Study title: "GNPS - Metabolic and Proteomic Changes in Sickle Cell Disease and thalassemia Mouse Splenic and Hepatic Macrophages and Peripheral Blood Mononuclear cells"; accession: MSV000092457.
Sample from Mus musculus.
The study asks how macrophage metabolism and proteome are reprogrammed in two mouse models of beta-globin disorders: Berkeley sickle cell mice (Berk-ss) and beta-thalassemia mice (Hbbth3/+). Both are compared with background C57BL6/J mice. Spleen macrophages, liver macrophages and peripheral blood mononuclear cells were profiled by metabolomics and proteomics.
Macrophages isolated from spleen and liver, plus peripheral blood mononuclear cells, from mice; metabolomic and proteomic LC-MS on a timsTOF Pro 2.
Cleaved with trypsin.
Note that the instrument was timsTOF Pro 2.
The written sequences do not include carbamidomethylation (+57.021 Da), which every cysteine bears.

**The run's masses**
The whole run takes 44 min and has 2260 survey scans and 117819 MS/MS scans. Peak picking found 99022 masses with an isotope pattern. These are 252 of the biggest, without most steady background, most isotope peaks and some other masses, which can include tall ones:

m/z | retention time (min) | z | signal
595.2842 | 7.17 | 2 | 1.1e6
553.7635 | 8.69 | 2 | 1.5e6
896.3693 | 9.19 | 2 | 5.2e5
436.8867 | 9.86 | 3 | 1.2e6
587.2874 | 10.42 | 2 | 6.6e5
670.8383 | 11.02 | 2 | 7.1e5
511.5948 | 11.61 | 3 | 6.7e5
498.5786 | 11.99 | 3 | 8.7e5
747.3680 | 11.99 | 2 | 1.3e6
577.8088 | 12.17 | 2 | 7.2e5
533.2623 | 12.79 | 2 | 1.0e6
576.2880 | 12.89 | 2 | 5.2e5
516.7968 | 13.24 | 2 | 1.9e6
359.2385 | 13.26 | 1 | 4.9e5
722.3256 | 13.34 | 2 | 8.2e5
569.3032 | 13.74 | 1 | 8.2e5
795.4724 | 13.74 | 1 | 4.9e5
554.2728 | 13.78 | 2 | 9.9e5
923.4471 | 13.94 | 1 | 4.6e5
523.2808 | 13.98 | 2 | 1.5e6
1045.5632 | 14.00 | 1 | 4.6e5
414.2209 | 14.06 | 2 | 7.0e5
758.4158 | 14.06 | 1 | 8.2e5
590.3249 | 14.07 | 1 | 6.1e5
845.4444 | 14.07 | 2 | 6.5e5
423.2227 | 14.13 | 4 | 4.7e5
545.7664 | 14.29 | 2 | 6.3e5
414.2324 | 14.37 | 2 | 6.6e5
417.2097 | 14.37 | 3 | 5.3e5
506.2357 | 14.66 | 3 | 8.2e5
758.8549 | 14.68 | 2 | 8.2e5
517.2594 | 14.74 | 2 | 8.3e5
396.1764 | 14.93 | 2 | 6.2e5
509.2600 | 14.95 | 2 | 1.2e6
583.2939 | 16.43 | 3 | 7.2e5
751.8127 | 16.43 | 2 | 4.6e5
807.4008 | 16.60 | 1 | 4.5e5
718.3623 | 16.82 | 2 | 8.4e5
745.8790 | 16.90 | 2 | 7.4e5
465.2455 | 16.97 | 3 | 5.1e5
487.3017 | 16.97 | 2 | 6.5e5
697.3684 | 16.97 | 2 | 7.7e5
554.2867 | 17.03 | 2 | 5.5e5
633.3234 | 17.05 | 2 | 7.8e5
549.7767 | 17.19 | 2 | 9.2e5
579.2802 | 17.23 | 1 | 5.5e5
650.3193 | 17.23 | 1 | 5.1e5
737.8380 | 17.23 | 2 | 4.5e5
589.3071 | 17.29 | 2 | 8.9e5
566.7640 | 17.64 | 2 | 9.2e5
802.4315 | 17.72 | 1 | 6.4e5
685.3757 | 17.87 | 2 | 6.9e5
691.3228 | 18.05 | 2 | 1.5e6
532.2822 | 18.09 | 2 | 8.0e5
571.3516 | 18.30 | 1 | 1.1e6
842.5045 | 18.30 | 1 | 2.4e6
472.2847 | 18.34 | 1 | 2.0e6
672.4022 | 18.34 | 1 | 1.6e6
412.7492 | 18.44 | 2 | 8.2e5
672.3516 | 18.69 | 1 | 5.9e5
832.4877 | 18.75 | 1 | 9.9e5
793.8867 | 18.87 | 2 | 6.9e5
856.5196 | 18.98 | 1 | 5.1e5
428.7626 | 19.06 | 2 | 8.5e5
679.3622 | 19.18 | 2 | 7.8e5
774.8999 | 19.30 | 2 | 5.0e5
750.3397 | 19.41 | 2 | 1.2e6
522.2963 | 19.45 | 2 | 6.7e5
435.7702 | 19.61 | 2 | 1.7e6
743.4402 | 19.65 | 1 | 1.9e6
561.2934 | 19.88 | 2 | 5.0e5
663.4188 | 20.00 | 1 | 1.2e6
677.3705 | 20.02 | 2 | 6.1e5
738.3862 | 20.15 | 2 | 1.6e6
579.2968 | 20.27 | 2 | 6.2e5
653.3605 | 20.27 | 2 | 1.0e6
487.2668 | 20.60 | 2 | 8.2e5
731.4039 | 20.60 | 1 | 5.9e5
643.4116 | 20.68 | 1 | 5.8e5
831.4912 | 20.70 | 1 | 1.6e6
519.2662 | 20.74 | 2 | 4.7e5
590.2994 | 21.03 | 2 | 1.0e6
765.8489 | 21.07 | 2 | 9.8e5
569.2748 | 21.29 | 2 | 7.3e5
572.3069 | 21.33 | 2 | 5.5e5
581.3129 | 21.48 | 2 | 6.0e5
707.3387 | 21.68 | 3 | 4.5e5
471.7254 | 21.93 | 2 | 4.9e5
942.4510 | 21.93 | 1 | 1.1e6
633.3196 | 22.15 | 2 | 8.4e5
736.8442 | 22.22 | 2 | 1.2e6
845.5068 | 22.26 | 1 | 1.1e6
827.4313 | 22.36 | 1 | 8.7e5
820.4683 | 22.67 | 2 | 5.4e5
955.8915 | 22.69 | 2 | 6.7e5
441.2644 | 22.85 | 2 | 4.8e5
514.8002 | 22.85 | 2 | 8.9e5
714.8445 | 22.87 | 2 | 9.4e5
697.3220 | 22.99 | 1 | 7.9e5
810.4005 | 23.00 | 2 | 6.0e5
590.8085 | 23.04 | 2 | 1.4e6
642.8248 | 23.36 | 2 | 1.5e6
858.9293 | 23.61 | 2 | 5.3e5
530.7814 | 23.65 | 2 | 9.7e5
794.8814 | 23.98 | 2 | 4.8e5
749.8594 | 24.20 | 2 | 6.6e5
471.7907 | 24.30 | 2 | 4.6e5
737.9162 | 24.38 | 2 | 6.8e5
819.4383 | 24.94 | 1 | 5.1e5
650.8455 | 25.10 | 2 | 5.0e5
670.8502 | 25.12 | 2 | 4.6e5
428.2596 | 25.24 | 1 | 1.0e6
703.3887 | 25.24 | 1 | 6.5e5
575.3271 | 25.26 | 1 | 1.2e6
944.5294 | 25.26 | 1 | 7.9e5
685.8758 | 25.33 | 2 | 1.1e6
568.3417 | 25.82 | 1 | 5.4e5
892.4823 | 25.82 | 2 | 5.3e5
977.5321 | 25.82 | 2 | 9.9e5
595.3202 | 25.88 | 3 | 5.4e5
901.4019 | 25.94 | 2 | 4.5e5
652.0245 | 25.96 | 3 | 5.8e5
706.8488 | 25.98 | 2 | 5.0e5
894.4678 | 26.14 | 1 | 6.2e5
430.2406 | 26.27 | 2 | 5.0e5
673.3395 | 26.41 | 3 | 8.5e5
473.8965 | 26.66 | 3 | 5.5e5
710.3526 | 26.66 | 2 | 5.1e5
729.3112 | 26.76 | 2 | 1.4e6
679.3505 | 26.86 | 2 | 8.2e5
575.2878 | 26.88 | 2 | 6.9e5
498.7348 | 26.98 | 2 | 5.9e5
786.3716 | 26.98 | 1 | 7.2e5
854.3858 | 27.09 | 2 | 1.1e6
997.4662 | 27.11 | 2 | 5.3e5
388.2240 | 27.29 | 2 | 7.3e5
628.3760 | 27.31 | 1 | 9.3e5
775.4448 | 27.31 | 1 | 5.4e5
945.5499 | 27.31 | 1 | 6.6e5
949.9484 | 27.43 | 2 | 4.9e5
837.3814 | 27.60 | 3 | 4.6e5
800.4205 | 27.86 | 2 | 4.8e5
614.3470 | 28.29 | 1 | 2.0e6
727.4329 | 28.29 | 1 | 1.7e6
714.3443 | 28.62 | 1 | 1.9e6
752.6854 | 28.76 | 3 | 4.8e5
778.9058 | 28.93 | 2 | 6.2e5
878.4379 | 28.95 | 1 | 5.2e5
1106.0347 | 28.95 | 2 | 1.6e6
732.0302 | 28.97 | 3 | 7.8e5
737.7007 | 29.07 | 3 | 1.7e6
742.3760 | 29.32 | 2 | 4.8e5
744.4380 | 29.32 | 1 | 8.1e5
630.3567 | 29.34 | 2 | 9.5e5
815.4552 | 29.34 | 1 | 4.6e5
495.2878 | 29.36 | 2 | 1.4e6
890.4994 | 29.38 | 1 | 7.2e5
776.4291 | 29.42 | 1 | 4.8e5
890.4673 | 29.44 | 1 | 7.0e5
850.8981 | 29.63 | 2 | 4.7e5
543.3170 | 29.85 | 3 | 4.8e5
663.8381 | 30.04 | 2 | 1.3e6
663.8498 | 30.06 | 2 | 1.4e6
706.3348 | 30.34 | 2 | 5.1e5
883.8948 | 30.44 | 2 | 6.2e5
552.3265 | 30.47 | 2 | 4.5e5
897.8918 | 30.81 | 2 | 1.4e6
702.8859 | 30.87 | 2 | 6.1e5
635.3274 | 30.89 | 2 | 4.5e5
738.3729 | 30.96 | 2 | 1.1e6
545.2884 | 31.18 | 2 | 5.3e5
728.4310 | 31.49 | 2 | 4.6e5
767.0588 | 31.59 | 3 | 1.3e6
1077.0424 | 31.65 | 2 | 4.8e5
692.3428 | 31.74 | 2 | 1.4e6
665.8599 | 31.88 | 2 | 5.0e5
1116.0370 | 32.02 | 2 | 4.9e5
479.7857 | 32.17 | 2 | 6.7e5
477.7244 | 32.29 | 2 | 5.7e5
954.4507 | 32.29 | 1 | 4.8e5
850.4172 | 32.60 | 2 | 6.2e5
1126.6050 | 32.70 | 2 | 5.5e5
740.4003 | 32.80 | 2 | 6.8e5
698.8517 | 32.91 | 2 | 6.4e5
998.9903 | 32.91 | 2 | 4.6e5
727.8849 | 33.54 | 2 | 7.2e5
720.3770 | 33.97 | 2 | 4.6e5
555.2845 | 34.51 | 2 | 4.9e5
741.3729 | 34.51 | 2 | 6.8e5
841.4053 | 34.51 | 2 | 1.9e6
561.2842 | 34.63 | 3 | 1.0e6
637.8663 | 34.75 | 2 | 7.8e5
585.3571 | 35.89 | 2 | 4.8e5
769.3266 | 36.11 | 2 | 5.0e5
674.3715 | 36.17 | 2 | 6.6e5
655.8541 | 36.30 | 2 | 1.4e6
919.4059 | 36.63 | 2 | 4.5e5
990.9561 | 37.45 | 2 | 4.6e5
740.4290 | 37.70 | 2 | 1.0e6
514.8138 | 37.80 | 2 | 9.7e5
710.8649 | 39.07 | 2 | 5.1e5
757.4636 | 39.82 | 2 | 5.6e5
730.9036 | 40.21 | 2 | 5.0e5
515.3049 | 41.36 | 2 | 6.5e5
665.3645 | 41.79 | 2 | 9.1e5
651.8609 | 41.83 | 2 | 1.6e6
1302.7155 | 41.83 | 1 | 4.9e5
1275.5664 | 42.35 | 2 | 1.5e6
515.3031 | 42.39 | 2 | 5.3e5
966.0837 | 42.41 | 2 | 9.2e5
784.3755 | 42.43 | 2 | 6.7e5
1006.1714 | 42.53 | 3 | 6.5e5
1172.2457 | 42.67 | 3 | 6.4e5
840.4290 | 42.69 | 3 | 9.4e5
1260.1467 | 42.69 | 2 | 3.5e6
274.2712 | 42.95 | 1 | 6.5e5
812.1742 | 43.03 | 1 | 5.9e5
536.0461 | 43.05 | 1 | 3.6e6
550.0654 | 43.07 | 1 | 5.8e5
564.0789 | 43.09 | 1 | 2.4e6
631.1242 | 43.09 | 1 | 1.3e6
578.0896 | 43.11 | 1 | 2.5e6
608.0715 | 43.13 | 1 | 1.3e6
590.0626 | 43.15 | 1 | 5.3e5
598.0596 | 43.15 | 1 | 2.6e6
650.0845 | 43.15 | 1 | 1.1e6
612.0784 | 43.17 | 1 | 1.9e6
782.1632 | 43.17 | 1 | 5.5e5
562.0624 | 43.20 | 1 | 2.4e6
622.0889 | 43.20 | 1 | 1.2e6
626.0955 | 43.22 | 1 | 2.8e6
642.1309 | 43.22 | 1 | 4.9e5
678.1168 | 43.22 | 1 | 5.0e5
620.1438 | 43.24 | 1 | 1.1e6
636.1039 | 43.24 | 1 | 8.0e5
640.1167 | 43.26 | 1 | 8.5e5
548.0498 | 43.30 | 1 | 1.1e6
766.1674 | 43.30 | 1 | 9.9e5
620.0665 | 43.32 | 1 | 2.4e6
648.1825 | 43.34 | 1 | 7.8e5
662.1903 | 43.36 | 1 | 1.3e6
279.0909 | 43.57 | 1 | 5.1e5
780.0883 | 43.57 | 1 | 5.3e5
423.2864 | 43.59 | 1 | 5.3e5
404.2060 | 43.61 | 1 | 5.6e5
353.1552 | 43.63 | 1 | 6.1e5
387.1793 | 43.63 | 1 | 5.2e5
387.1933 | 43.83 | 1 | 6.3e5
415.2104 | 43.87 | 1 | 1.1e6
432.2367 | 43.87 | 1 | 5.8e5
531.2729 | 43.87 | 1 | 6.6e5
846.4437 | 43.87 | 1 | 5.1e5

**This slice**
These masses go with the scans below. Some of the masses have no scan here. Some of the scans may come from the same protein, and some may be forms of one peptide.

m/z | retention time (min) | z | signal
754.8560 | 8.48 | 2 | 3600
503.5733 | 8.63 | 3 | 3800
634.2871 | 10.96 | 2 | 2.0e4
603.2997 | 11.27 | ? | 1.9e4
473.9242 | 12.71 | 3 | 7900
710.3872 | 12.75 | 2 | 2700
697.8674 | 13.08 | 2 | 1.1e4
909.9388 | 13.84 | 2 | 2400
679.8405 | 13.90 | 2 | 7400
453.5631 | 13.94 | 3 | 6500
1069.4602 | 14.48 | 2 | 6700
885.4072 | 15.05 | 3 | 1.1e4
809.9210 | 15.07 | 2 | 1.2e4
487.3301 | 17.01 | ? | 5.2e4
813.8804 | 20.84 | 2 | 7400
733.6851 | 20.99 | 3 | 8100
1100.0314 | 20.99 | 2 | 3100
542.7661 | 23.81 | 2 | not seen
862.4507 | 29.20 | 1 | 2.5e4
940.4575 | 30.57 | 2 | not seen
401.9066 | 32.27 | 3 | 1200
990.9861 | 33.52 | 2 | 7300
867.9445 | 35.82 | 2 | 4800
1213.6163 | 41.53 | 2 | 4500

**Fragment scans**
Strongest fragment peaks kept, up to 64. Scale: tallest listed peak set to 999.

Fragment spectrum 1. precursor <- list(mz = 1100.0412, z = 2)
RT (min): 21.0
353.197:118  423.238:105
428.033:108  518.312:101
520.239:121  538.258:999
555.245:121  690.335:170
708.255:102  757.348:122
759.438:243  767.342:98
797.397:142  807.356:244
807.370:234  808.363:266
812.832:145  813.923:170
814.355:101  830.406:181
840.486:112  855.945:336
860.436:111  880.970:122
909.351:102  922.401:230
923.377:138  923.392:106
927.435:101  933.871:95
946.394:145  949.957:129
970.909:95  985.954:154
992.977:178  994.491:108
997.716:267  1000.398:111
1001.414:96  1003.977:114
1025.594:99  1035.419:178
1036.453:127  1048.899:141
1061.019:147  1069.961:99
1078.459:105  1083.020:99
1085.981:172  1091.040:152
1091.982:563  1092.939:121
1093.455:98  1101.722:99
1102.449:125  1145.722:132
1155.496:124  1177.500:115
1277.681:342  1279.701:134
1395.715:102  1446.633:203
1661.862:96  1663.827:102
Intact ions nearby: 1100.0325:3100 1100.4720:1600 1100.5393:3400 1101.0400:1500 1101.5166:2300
First choice: TLHADPGDDPGTPNPSPEIIR (probable, 90%)
Explained peaks:
mz,ion
423.238,b4+
538.258,b5+
807.370,b8+
922.401,b9+
992.977,y19++
1001.414,b10-H2O+
1003.977,b20-H2O++
1091.040,precursor-H2O++
1177.500,b12+
1277.681,y12+

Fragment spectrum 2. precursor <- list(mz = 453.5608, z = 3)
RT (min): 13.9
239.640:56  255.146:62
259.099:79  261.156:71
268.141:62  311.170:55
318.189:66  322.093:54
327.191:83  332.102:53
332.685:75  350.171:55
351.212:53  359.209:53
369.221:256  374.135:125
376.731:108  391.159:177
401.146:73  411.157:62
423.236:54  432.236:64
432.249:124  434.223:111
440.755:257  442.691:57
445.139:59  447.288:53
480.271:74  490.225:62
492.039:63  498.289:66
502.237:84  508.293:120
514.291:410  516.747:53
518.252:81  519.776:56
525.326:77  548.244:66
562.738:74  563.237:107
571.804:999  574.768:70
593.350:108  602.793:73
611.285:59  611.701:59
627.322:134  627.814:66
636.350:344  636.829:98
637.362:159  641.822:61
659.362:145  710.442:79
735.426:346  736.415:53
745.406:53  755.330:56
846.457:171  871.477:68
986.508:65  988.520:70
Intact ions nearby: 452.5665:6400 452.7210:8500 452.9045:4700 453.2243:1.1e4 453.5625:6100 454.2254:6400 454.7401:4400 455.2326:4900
First choice: SEDFQVQRPPR (secure, 99%)
Explained peaks:
mz,ion
255.146,y2-NH3+
327.191,y5++
332.102,b3+
351.212,y3-H2O+
369.221,y3+
376.731,y6++
391.159,int DFQ
432.249,y7-NH3++
440.755,y7++
490.225,int DFQV
508.293,y4-NH3+
514.291,y8++
525.326,y4+
571.804,y9++
627.322,y10-H2O++
627.814,y10-NH3++
636.350,y5-NH3+
735.426,y6-NH3+

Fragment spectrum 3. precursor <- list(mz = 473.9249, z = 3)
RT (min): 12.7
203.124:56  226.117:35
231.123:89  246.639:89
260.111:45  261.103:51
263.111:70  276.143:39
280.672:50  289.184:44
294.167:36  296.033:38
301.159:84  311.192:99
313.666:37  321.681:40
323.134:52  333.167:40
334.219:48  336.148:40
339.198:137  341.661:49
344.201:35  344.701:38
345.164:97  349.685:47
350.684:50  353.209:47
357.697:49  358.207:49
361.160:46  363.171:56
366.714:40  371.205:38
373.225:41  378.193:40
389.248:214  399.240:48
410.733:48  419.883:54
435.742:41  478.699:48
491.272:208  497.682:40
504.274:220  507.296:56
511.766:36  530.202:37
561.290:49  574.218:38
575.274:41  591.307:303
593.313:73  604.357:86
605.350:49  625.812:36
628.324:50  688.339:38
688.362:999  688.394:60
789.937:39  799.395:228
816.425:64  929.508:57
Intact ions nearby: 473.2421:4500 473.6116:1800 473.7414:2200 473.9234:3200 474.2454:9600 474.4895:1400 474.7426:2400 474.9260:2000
First choice: KHPQLQPSDLTR (secure, 99%)
Explained peaks:
mz,ion
226.117,int PQ
294.167,b5-NH3++
366.714,b6++
389.248,y3+
491.272,b4+
504.274,y4+
591.307,y5+
604.357,b5+
688.362,y6+
799.395,y7-NH3+
816.425,y7+
929.508,y8+

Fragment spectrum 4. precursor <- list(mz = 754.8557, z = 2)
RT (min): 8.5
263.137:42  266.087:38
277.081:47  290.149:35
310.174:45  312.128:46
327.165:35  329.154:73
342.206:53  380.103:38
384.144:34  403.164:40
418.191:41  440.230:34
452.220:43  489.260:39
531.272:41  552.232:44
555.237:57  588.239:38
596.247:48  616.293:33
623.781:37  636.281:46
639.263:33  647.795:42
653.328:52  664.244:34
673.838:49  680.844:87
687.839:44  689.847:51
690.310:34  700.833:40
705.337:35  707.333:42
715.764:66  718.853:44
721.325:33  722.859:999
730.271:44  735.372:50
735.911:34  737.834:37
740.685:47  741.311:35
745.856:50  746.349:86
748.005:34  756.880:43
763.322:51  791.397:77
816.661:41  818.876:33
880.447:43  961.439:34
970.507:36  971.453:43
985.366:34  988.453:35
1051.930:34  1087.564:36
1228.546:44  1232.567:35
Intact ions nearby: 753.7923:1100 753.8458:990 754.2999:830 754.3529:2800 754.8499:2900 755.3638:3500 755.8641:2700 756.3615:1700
First choice: GRDEM[Oxidation]LSTQQATR (uncertain, 60%) / something else (uncertain, 40%)
Explained peaks:
mz,ion
312.128,b3-NH3+
329.154,b3+
722.859,precursor-CH4SO++
745.856,precursor-H2O++
746.349,precursor-NH3++
791.397,y7+

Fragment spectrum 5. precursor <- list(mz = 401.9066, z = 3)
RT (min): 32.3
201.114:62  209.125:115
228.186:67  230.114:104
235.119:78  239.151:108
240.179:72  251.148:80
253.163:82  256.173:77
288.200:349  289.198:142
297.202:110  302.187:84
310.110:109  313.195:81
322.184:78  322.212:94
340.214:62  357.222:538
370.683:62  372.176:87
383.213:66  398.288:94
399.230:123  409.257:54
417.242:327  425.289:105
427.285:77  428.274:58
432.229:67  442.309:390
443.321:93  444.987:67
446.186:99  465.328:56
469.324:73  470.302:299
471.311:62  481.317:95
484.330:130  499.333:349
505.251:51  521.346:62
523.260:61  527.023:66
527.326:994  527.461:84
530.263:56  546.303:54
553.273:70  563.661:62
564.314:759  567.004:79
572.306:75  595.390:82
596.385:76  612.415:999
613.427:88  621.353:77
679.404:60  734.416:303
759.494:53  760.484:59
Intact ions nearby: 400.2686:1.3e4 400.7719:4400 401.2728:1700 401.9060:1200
First choice: RVTLGLFELR (secure, 99%)
Explained peaks:
mz,ion
209.125,y3++
228.186,a2+
239.151,b2-NH3+
256.173,b2+
288.200,y2+
357.222,b3+
399.230,y3-H2O+
417.242,y3+
442.309,a4+
470.302,b4+
499.333,a5+
527.326,b5+
546.303,y4-H2O+
564.314,y4+
734.416,y6+

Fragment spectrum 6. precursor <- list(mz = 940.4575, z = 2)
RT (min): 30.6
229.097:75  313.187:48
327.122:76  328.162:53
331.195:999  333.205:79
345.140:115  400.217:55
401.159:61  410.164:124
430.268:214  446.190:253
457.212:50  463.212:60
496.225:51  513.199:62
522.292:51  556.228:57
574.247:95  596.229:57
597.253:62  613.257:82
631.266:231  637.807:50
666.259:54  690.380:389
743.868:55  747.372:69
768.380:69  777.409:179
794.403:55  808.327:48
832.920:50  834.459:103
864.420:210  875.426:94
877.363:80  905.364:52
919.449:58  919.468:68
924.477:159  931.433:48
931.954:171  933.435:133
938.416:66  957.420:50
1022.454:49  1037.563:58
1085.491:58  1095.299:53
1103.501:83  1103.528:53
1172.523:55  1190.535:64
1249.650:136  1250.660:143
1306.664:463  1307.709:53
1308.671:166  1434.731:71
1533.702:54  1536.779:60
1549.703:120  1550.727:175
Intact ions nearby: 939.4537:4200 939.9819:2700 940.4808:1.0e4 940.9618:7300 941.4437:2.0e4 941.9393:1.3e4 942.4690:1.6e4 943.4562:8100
First choice: NTETQGPDLFSPYVPSK (secure, 98%)
Explained peaks:
mz,ion
313.187,y3-H2O+
331.195,y3+
345.140,b3+
430.268,y4+
446.190,b4+
556.228,b5-H2O+
574.247,b5+
613.257,b6-H2O+
631.266,b6+
690.380,y6+
768.380,y14++
777.409,y7+
832.920,y15++
924.477,y8+
931.954,precursor-NH3++
938.416,b9-H2O+
1037.563,y9+
1085.491,b10-H2O+
1103.501,b10+
1172.523,b11-H2O+
1190.535,b11+
1249.650,y11+
1250.660,y11+ iso1
1306.664,y12+
1434.731,y13+
1549.703,b14+

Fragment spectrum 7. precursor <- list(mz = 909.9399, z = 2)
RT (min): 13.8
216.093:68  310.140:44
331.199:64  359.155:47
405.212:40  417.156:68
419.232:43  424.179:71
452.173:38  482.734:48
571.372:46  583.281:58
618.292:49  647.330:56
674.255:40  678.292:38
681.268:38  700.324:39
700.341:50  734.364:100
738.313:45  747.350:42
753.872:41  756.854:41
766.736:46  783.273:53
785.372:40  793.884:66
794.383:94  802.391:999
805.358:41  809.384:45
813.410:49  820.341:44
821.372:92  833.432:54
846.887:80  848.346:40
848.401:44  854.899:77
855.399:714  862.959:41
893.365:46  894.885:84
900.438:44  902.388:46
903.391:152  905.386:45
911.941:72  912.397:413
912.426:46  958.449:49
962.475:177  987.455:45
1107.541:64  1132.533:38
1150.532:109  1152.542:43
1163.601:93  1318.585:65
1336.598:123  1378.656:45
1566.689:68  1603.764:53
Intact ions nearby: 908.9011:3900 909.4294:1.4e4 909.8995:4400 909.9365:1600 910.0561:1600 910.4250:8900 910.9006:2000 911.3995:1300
First choice: SQPQSESIEVSQTSPSK (secure, 99%)
Explained peaks:
mz,ion
216.093,b2+
331.199,y3+
424.179,b4-NH3+
647.330,y6+
734.364,y7+
753.872,y14++
793.884,y15-NH3++
794.383,y15-NH3++ iso1
802.391,y15++
833.432,y8+
962.475,y9+
1378.656,y13+
1603.764,y15+

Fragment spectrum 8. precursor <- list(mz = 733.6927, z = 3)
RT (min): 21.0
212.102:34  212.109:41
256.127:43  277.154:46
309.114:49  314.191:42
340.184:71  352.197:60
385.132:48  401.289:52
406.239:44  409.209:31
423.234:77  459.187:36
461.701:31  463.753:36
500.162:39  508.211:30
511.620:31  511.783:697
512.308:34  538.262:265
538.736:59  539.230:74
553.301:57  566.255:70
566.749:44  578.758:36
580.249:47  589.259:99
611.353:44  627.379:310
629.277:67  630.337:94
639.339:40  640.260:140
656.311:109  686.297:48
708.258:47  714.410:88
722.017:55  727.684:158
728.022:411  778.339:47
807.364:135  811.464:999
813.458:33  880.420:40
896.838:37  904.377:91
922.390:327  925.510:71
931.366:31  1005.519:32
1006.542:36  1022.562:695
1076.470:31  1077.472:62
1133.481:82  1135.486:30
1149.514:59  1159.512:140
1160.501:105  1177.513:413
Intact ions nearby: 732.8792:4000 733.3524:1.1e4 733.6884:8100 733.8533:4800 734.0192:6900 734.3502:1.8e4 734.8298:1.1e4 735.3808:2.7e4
The same neutral mass as scan 1, in a different charge state and at about the same time. Recurring here: that scan's b4+, b5+, b8+, b9+ and b12+.
First choice: TLHADPGDDPGTPNPSPEIIR (secure, 99%)
Explained peaks:
mz,ion
212.102,int PN
256.127,int PGT
314.191,y5++
340.184,int PEI
352.197,b3+
385.132,int DPGD
401.289,y3+
406.239,y7++
423.234,b4+
461.701,b9++
511.783,y9++
538.262,b5+
538.736,b11++
553.301,y10-H2O++
580.249,b12-H2O++
589.259,b12++
627.379,y5+
630.337,y12-H2O++
639.339,y12++
686.297,b14-NH3++
714.410,y6+
727.684,precursor-H2O+++
728.022,precursor-NH3+++
778.339,b16-NH3++
807.364,b8+
811.464,y7+
880.420,y17-NH3++
904.377,b9-H2O+
922.390,b9+
925.510,y8+
1005.519,y9-NH3+
1022.562,y9+
1076.470,b11+
1149.514,a12+
1159.512,b12-H2O+
1177.513,b12+

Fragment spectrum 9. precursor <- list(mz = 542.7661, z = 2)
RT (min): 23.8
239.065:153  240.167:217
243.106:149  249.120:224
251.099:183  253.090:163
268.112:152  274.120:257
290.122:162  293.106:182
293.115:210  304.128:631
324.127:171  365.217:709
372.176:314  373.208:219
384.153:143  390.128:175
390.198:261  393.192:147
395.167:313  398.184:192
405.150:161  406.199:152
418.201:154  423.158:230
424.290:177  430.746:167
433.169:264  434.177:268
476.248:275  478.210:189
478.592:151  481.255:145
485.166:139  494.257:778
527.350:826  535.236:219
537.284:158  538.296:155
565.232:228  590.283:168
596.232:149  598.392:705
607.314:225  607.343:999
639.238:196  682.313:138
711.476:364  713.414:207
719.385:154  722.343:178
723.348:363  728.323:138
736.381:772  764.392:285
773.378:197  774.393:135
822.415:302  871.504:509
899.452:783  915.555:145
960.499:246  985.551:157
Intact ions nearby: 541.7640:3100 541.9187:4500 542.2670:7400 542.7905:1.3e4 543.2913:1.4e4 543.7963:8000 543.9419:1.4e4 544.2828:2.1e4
First choice: ANYELEFAK (secure, 99%)
Explained peaks:
mz,ion
365.217,y3+
372.176,int ELE
390.198,int LEF
476.248,y4-H2O+
494.257,y4+
535.236,int YELE
607.343,y5+
736.381,y6+
899.452,y7+
Likely co-fragmented peptide: VNCLAPGLIK (2+), giving y5+ 527.350, y6+ 598.392, y7+ 711.476, y8+ 871.504, y9+ 985.551

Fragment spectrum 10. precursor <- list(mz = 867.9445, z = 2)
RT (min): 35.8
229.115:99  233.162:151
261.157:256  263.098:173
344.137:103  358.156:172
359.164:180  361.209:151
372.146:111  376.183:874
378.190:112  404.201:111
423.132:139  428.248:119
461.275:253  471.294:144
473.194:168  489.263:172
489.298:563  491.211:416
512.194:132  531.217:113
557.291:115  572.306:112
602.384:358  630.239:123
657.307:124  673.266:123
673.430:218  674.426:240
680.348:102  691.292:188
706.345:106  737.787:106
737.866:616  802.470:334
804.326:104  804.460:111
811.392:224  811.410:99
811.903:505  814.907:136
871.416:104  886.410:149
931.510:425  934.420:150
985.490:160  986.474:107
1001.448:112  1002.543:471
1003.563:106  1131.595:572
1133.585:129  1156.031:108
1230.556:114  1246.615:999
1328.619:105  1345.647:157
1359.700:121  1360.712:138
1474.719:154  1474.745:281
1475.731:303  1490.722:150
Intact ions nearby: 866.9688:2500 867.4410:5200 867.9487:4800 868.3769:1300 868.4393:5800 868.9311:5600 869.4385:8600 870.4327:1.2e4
First choice: IFDIDEAEEAIKDVK (secure, 99%)
Explained peaks:
mz,ion
233.162,a2+
261.157,b2+
361.209,y3+
376.183,b3+
428.248,int AIKD
461.275,a4+
471.294,y4-H2O+
489.263,b4+
489.298,y4+
491.211,int FDID
557.291,y10-H2O++
602.384,y5+
673.430,y6+
680.348,y12++
737.866,y13++
802.470,y7+
811.410,y14++
931.510,y8+
1002.543,y9+
1131.595,y10+
1246.615,y11+
1359.700,y12+
1360.712,y12+ iso1
1474.719,y13+

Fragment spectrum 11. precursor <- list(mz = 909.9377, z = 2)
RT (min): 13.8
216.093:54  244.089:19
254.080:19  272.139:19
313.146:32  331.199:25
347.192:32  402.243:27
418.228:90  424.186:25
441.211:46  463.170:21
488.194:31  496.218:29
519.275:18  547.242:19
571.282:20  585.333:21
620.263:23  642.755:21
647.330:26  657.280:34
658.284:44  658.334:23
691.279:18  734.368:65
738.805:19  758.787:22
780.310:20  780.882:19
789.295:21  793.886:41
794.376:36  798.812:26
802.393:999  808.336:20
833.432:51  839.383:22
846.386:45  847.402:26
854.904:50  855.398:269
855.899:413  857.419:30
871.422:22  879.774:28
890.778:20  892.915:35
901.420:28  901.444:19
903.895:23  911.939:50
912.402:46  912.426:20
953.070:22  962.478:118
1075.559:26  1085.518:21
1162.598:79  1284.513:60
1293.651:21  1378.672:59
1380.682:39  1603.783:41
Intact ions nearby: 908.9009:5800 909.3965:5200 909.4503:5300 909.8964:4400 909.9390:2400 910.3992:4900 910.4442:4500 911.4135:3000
The same precursor as scan 7 and at about the same time. Shared peaks include scan 7's y3+, y6+, y7+, y8+, y9+, y13+, y15+ and y15++.
First choice: SQPQSESIEVSQTSPSK (secure, 99%)
Explained peaks:
mz,ion
313.146,b3+
331.199,y3+
418.228,y4+
424.186,b4-NH3+
441.211,b4+
519.275,y5+
647.330,y6+
657.280,b6+
734.368,y7+
793.886,y15-NH3++
802.393,y15++
833.432,y8+
839.383,b8-H2O+
857.419,y16-H2O++
901.420,precursor-NH3++
962.478,y9+
1075.559,y10+
1085.518,b10+
1162.598,y11+
1378.672,y13+
1603.783,y15+

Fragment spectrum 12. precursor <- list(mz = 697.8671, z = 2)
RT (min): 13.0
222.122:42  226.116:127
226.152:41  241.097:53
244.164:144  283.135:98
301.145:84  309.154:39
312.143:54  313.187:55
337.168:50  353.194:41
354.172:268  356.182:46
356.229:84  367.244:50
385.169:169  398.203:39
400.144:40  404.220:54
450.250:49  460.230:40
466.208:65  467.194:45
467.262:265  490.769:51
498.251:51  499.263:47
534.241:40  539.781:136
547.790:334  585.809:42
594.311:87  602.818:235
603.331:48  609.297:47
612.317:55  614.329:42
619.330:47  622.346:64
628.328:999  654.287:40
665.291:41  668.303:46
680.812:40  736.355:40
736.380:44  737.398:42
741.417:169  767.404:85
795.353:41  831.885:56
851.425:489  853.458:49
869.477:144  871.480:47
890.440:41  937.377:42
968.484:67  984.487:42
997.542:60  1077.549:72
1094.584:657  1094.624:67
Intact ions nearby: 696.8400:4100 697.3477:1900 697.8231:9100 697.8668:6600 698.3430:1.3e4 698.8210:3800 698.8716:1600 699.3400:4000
First choice: ATQPQQLPATDPK (secure, 99%)
Explained peaks:
mz,ion
244.164,y2+
283.135,b3-H2O+
301.145,b3+
385.169,int PATD
398.203,b4+
467.262,int PQQL
499.263,y9++
547.790,y10++
602.818,y11-H2O++
628.328,y6+
741.417,y7+
767.404,b7+
869.477,y8+
997.542,y9+
1077.549,y10-NH3+
1094.584,y10+

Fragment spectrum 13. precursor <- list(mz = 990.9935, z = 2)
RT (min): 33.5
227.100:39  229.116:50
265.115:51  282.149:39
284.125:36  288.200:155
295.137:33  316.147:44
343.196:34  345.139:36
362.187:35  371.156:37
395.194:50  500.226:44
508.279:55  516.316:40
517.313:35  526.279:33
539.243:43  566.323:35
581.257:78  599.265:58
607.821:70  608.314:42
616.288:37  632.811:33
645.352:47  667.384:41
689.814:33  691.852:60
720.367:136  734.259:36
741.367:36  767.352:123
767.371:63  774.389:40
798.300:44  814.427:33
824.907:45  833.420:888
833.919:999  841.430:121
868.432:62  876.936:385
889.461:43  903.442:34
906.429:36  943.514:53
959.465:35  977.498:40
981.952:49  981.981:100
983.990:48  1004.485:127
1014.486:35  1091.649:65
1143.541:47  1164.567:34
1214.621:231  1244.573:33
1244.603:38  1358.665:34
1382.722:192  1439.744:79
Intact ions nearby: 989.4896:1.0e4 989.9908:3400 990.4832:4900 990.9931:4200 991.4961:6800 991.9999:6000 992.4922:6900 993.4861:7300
First choice: DLSPEGPAPLTEEELDLR (secure, 99%)
Explained peaks:
mz,ion
227.100,int PE
229.116,b2+
284.125,int PEG
288.200,y2+
316.147,b3+
371.156,int SPEG
395.194,b4-H2O+
516.316,y4+
581.257,b6-H2O+
599.265,b6+
607.821,y10++
645.352,y5+
691.852,y12++
720.367,y13++
767.352,b8+
774.389,y6+
824.907,y15-NH3++
833.420,y15++
833.919,y15++ iso1
868.432,y16-NH3++
876.936,y16++
903.442,y7+
959.465,b10-H2O+
977.498,b10+
981.981,precursor-H2O++
1004.485,y8+
1214.621,y10+
1382.722,y12+
1439.744,y13+

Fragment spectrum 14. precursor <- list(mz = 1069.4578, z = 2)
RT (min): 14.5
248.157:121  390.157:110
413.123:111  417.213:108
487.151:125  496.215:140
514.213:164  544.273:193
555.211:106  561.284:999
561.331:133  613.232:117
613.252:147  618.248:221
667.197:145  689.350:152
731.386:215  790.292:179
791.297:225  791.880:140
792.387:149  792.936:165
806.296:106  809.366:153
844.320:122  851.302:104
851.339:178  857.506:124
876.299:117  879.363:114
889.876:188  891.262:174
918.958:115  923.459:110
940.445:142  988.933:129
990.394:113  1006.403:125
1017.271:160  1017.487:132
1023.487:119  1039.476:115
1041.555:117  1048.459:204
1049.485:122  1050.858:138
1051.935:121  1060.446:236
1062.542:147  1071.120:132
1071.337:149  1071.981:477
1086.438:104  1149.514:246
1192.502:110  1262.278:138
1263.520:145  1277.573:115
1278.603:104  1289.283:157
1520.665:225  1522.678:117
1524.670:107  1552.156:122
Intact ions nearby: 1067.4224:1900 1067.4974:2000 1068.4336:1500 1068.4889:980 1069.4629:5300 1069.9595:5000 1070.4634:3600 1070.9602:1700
First choice: MLDEEGDAQTEETQPSETK (secure, 99%)
Explained peaks:
mz,ion
248.157,y2+
561.284,y5+
618.248,b5+
689.350,y6+
790.292,b7+
889.876,y16++
1048.459,y9+
1060.446,precursor-H2O++
1149.514,y10+
1277.573,y11+
1520.665,y14+

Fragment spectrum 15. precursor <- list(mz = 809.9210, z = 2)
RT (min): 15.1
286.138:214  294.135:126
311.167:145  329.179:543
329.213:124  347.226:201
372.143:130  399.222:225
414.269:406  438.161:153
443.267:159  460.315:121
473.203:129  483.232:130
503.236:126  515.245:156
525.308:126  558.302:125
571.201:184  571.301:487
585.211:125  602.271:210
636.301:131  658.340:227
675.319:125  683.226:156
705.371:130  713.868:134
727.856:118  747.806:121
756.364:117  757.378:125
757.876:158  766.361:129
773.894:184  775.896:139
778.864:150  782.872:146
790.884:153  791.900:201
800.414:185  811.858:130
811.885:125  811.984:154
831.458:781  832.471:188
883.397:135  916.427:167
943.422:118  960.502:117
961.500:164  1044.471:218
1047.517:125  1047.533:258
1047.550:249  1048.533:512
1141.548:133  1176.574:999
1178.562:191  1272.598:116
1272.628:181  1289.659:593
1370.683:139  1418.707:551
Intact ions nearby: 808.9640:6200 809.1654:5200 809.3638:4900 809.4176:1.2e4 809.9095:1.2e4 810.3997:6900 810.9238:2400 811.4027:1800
First choice: AKEIESEEQNLVTK at M+1 (probable, 90%)
Explained peaks:
mz,ion
311.167,b3-H2O+
329.179,b3+
329.213,y3-H2O+
347.226,y3+
460.315,y4+
571.301,b5+
636.301,b11++
658.340,b6+
727.856,b13-NH3++
773.894,y13++
800.414,precursor-H2O++
831.458,y7+
916.427,b8+
960.502,y8+
961.500,y8+ iso1
1044.471,b9+
1047.533,y9+
1048.533,y9+ iso1
1176.574,y10+
1272.628,y11-NH3+
1289.659,y11+
1370.683,b12+
1418.707,y12+

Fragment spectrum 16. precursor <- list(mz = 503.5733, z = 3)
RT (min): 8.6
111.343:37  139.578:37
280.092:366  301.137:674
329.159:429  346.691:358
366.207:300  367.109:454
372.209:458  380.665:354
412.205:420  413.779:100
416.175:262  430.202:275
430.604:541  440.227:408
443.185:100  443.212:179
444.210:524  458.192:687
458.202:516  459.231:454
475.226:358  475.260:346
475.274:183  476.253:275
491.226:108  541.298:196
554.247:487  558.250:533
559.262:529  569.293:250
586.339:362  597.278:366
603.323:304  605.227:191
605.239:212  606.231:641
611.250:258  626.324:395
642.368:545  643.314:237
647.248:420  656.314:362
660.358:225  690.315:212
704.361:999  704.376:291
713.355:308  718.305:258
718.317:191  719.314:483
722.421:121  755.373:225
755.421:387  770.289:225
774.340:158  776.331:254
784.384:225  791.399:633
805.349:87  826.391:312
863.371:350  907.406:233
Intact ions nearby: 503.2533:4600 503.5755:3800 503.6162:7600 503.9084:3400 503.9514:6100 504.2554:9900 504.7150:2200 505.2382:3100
First choice: GRDEM[Oxidation]LSTQQATR (probable, 90%)
Explained peaks:
mz,ion
329.159,b3+
430.202,a4+
458.202,b4+
475.260,y4+
603.323,y5+
605.239,b5+
704.376,y6+
718.317,b6+
791.399,y7+
805.349,b7+

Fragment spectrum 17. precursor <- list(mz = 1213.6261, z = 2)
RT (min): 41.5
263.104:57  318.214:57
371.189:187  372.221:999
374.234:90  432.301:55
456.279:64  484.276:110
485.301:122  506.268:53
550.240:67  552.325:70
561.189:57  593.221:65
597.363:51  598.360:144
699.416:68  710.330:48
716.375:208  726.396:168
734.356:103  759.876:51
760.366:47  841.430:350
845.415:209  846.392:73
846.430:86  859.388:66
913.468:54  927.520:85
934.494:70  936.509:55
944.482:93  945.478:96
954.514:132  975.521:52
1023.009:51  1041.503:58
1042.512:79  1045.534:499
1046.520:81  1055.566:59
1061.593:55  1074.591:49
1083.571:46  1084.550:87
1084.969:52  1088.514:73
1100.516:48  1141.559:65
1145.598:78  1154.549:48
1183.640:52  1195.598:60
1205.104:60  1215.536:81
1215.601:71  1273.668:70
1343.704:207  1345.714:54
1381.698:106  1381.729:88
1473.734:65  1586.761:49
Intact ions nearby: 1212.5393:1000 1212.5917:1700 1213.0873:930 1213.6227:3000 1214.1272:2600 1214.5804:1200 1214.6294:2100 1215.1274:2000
First choice: IQEIIEDLEAQVTVECAIPQK (secure, 99%)
Explained peaks:
mz,ion
371.189,b3+
372.221,y3+
456.279,a4+
484.276,b4+
485.301,y4+
597.363,b5+
716.375,y6+
726.396,b6+
841.430,b7+
845.415,y7+
936.509,b8-H2O+
944.482,y8+
945.478,y8+ iso1
954.514,b8+
1045.534,y9+
1055.566,a9+
1083.571,b9+
1084.550,y19-NH3++
1205.104,precursor-NH3++
1343.704,y12+
1381.729,b12+

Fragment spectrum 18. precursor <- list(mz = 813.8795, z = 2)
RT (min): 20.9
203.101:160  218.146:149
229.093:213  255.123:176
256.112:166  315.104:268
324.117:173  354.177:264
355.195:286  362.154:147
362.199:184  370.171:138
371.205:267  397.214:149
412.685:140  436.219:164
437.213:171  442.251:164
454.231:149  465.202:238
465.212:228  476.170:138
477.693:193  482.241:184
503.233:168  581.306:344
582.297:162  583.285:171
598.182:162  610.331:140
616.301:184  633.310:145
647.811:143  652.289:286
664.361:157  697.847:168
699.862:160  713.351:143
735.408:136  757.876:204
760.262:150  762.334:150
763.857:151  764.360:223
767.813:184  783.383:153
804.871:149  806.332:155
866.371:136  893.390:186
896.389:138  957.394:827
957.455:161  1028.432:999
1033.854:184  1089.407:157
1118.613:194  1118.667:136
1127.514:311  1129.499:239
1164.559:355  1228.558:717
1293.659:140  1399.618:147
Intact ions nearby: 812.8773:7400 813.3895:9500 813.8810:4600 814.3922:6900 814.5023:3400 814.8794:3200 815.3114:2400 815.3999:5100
First choice: ANGGVTVADM[Oxidation]DYIER (probable, 90%)
Explained peaks:
mz,ion
229.093,int NGG
482.241,b6-H2O+
581.306,b7-H2O+
582.297,b7-NH3+
804.871,precursor-H2O++
957.394,y7+
1028.432,y8+
1127.514,y9+
1164.559,y10-CH4SO+
1228.558,y10+

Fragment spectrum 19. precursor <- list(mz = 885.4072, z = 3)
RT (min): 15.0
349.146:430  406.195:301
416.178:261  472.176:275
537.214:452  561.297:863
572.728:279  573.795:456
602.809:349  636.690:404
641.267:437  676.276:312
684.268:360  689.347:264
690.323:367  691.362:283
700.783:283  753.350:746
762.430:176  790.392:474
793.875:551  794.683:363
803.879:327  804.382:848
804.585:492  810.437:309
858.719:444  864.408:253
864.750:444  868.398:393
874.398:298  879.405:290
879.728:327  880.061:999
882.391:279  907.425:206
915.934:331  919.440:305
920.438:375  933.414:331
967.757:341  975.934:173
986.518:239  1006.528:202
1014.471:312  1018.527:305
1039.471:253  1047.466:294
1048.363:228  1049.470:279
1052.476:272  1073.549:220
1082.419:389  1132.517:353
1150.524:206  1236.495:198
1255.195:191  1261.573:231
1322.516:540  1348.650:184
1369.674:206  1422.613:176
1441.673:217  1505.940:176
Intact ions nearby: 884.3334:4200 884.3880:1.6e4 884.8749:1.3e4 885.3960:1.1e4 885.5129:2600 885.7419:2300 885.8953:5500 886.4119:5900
First choice: KKPFM[Oxidation]LDEEGDAQTEETQPSETK (probable, 90%)
Explained peaks:
mz,ion
416.178,int DAQT
561.297,y5+
689.347,y6+
753.350,b13++
790.392,y7+
803.879,b14++
868.398,b15++
879.405,precursor-H2O+++
879.728,precursor-NH3+++
880.061,precursor-NH3+++ iso1
919.440,y8+
1047.466,b18++
1132.517,y10-NH3+

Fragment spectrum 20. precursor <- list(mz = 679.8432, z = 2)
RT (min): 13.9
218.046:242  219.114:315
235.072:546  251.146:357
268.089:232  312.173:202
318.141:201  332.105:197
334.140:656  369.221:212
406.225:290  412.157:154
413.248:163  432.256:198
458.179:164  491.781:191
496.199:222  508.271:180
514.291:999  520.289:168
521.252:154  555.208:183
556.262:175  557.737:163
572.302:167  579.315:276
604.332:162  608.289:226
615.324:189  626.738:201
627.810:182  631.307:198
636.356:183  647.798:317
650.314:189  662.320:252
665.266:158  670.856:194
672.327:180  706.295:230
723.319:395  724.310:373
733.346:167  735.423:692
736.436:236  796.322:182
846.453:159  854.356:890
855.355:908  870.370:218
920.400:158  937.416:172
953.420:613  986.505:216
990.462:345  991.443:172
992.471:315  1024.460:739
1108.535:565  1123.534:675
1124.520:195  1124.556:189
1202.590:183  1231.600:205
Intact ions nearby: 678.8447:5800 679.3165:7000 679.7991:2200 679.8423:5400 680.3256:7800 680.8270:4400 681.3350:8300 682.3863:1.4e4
Same neutral mass as scan 2, in a different charge state and at about the same time. Shared peaks include scan 2's b3+, y3+ and y8++.
First choice: SEDFQVQRPPR (probable, 90%)
Explained peaks:
mz,ion
332.105,b3+
369.221,y3+
514.291,y8++
627.810,y10-NH3++
636.356,y5-NH3+
706.295,b6+
735.423,y6-NH3+
990.462,b8+

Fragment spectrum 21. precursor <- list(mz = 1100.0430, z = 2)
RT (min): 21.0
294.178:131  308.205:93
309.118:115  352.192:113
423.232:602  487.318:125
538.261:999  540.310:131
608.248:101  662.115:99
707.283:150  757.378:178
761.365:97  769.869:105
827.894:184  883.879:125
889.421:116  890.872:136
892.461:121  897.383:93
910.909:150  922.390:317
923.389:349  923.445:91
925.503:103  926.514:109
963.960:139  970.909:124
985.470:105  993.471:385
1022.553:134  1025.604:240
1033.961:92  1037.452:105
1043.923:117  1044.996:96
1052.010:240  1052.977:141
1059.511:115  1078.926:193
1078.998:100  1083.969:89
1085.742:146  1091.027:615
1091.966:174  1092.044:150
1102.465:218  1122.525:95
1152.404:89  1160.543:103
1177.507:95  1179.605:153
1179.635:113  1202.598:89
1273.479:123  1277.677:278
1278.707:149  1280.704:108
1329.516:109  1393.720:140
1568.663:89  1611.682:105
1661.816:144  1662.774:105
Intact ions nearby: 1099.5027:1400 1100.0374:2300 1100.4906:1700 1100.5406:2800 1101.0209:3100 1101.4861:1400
The same precursor as scan 1 and at about the same time. The peaks in common include that scan's b4+, b5+, b9+, b12+ and y12+.
First choice: TLHADPGDDPGTPNPSPEIIR (probable, 90%)
Explained peaks:
mz,ion
352.192,b3+
423.232,b4+
538.261,b5+
890.872,b18-H2O++
922.390,b9+
923.389,b9+ iso1
925.503,y8+
926.514,y8+ iso1
1022.553,y9+
1091.027,precursor-H2O++
1177.507,b12+
1277.677,y12+
1661.816,y16+

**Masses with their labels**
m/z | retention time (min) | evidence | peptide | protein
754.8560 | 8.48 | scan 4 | GRDEM[Oxidation]LSTQQATR (uncertain) | Pram1, if the peptide is right
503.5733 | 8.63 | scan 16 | GRDEM[Oxidation]LSTQQATR | Pram1
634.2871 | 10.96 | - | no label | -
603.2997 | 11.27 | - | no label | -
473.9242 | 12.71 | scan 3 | KHPQLQPSDLTR | Pram1
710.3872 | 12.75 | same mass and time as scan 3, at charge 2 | KHPQLQPSDLTR | Pram1
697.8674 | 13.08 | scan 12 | ATQPQQLPATDPK | Pram1
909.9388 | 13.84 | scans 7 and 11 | SQPQSESIEVSQTSPSK | Pram1
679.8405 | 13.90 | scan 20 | SEDFQVQRPPR | Pram1
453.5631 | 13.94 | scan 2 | SEDFQVQRPPR | Pram1
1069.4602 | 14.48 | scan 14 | MLDEEGDAQTEETQPSETK | Eif2s2
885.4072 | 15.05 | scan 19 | KKPFM[Oxidation]LDEEGDAQTEETQPSETK | Eif2s2
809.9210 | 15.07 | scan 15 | AKEIESEEQNLVTK at M+1 | Lbr
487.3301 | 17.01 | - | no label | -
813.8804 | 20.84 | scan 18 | ANGGVTVADM[Oxidation]DYIER | Uba7
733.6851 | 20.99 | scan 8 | TLHADPGDDPGTPNPSPEIIR | Gmip
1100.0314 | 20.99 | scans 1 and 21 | TLHADPGDDPGTPNPSPEIIR | Gmip
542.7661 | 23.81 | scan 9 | ANYELEFAK | Gmip
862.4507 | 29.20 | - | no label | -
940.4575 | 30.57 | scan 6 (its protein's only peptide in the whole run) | NTETQGPDLFSPYVPSK | Sytl1 (rests on one peptide)
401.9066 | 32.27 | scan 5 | RVTLGLFELR | Gmip
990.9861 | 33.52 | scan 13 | DLSPEGPAPLTEEELDLR | Gmip
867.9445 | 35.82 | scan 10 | IFDIDEAEEAIKDVK | Eif2s2
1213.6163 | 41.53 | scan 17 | IQEIIEDLEAQVTVECAIPQK | Hdlbp

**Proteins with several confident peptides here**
- Scans 1, 5, 8, 9, 13 and 21: 4 peptides of GEM-interacting protein (Gmip, Q6PGG2). These scans cover residues 73-90, 123-131, 313-322 and 648-668 of its 971 residues.
- Scans 2, 3, 7, 11, 12, 16 and 20: 5 peptides of PML-RARA-regulated adapter molecule 1 (Pram1, Q6BCL1). These scans cover residues 226-242, 318-329, 438-448, 532-544 and 556-568 of its 675 residues. Scan 4 may belong here too.
- Scans 10, 14 and 19: 3 peptides of Eukaryotic translation initiation factor 2 subunit 2 (Eif2s2, Q99L45). These scans cover residues 20-42 and 88-102 of its 331 residues.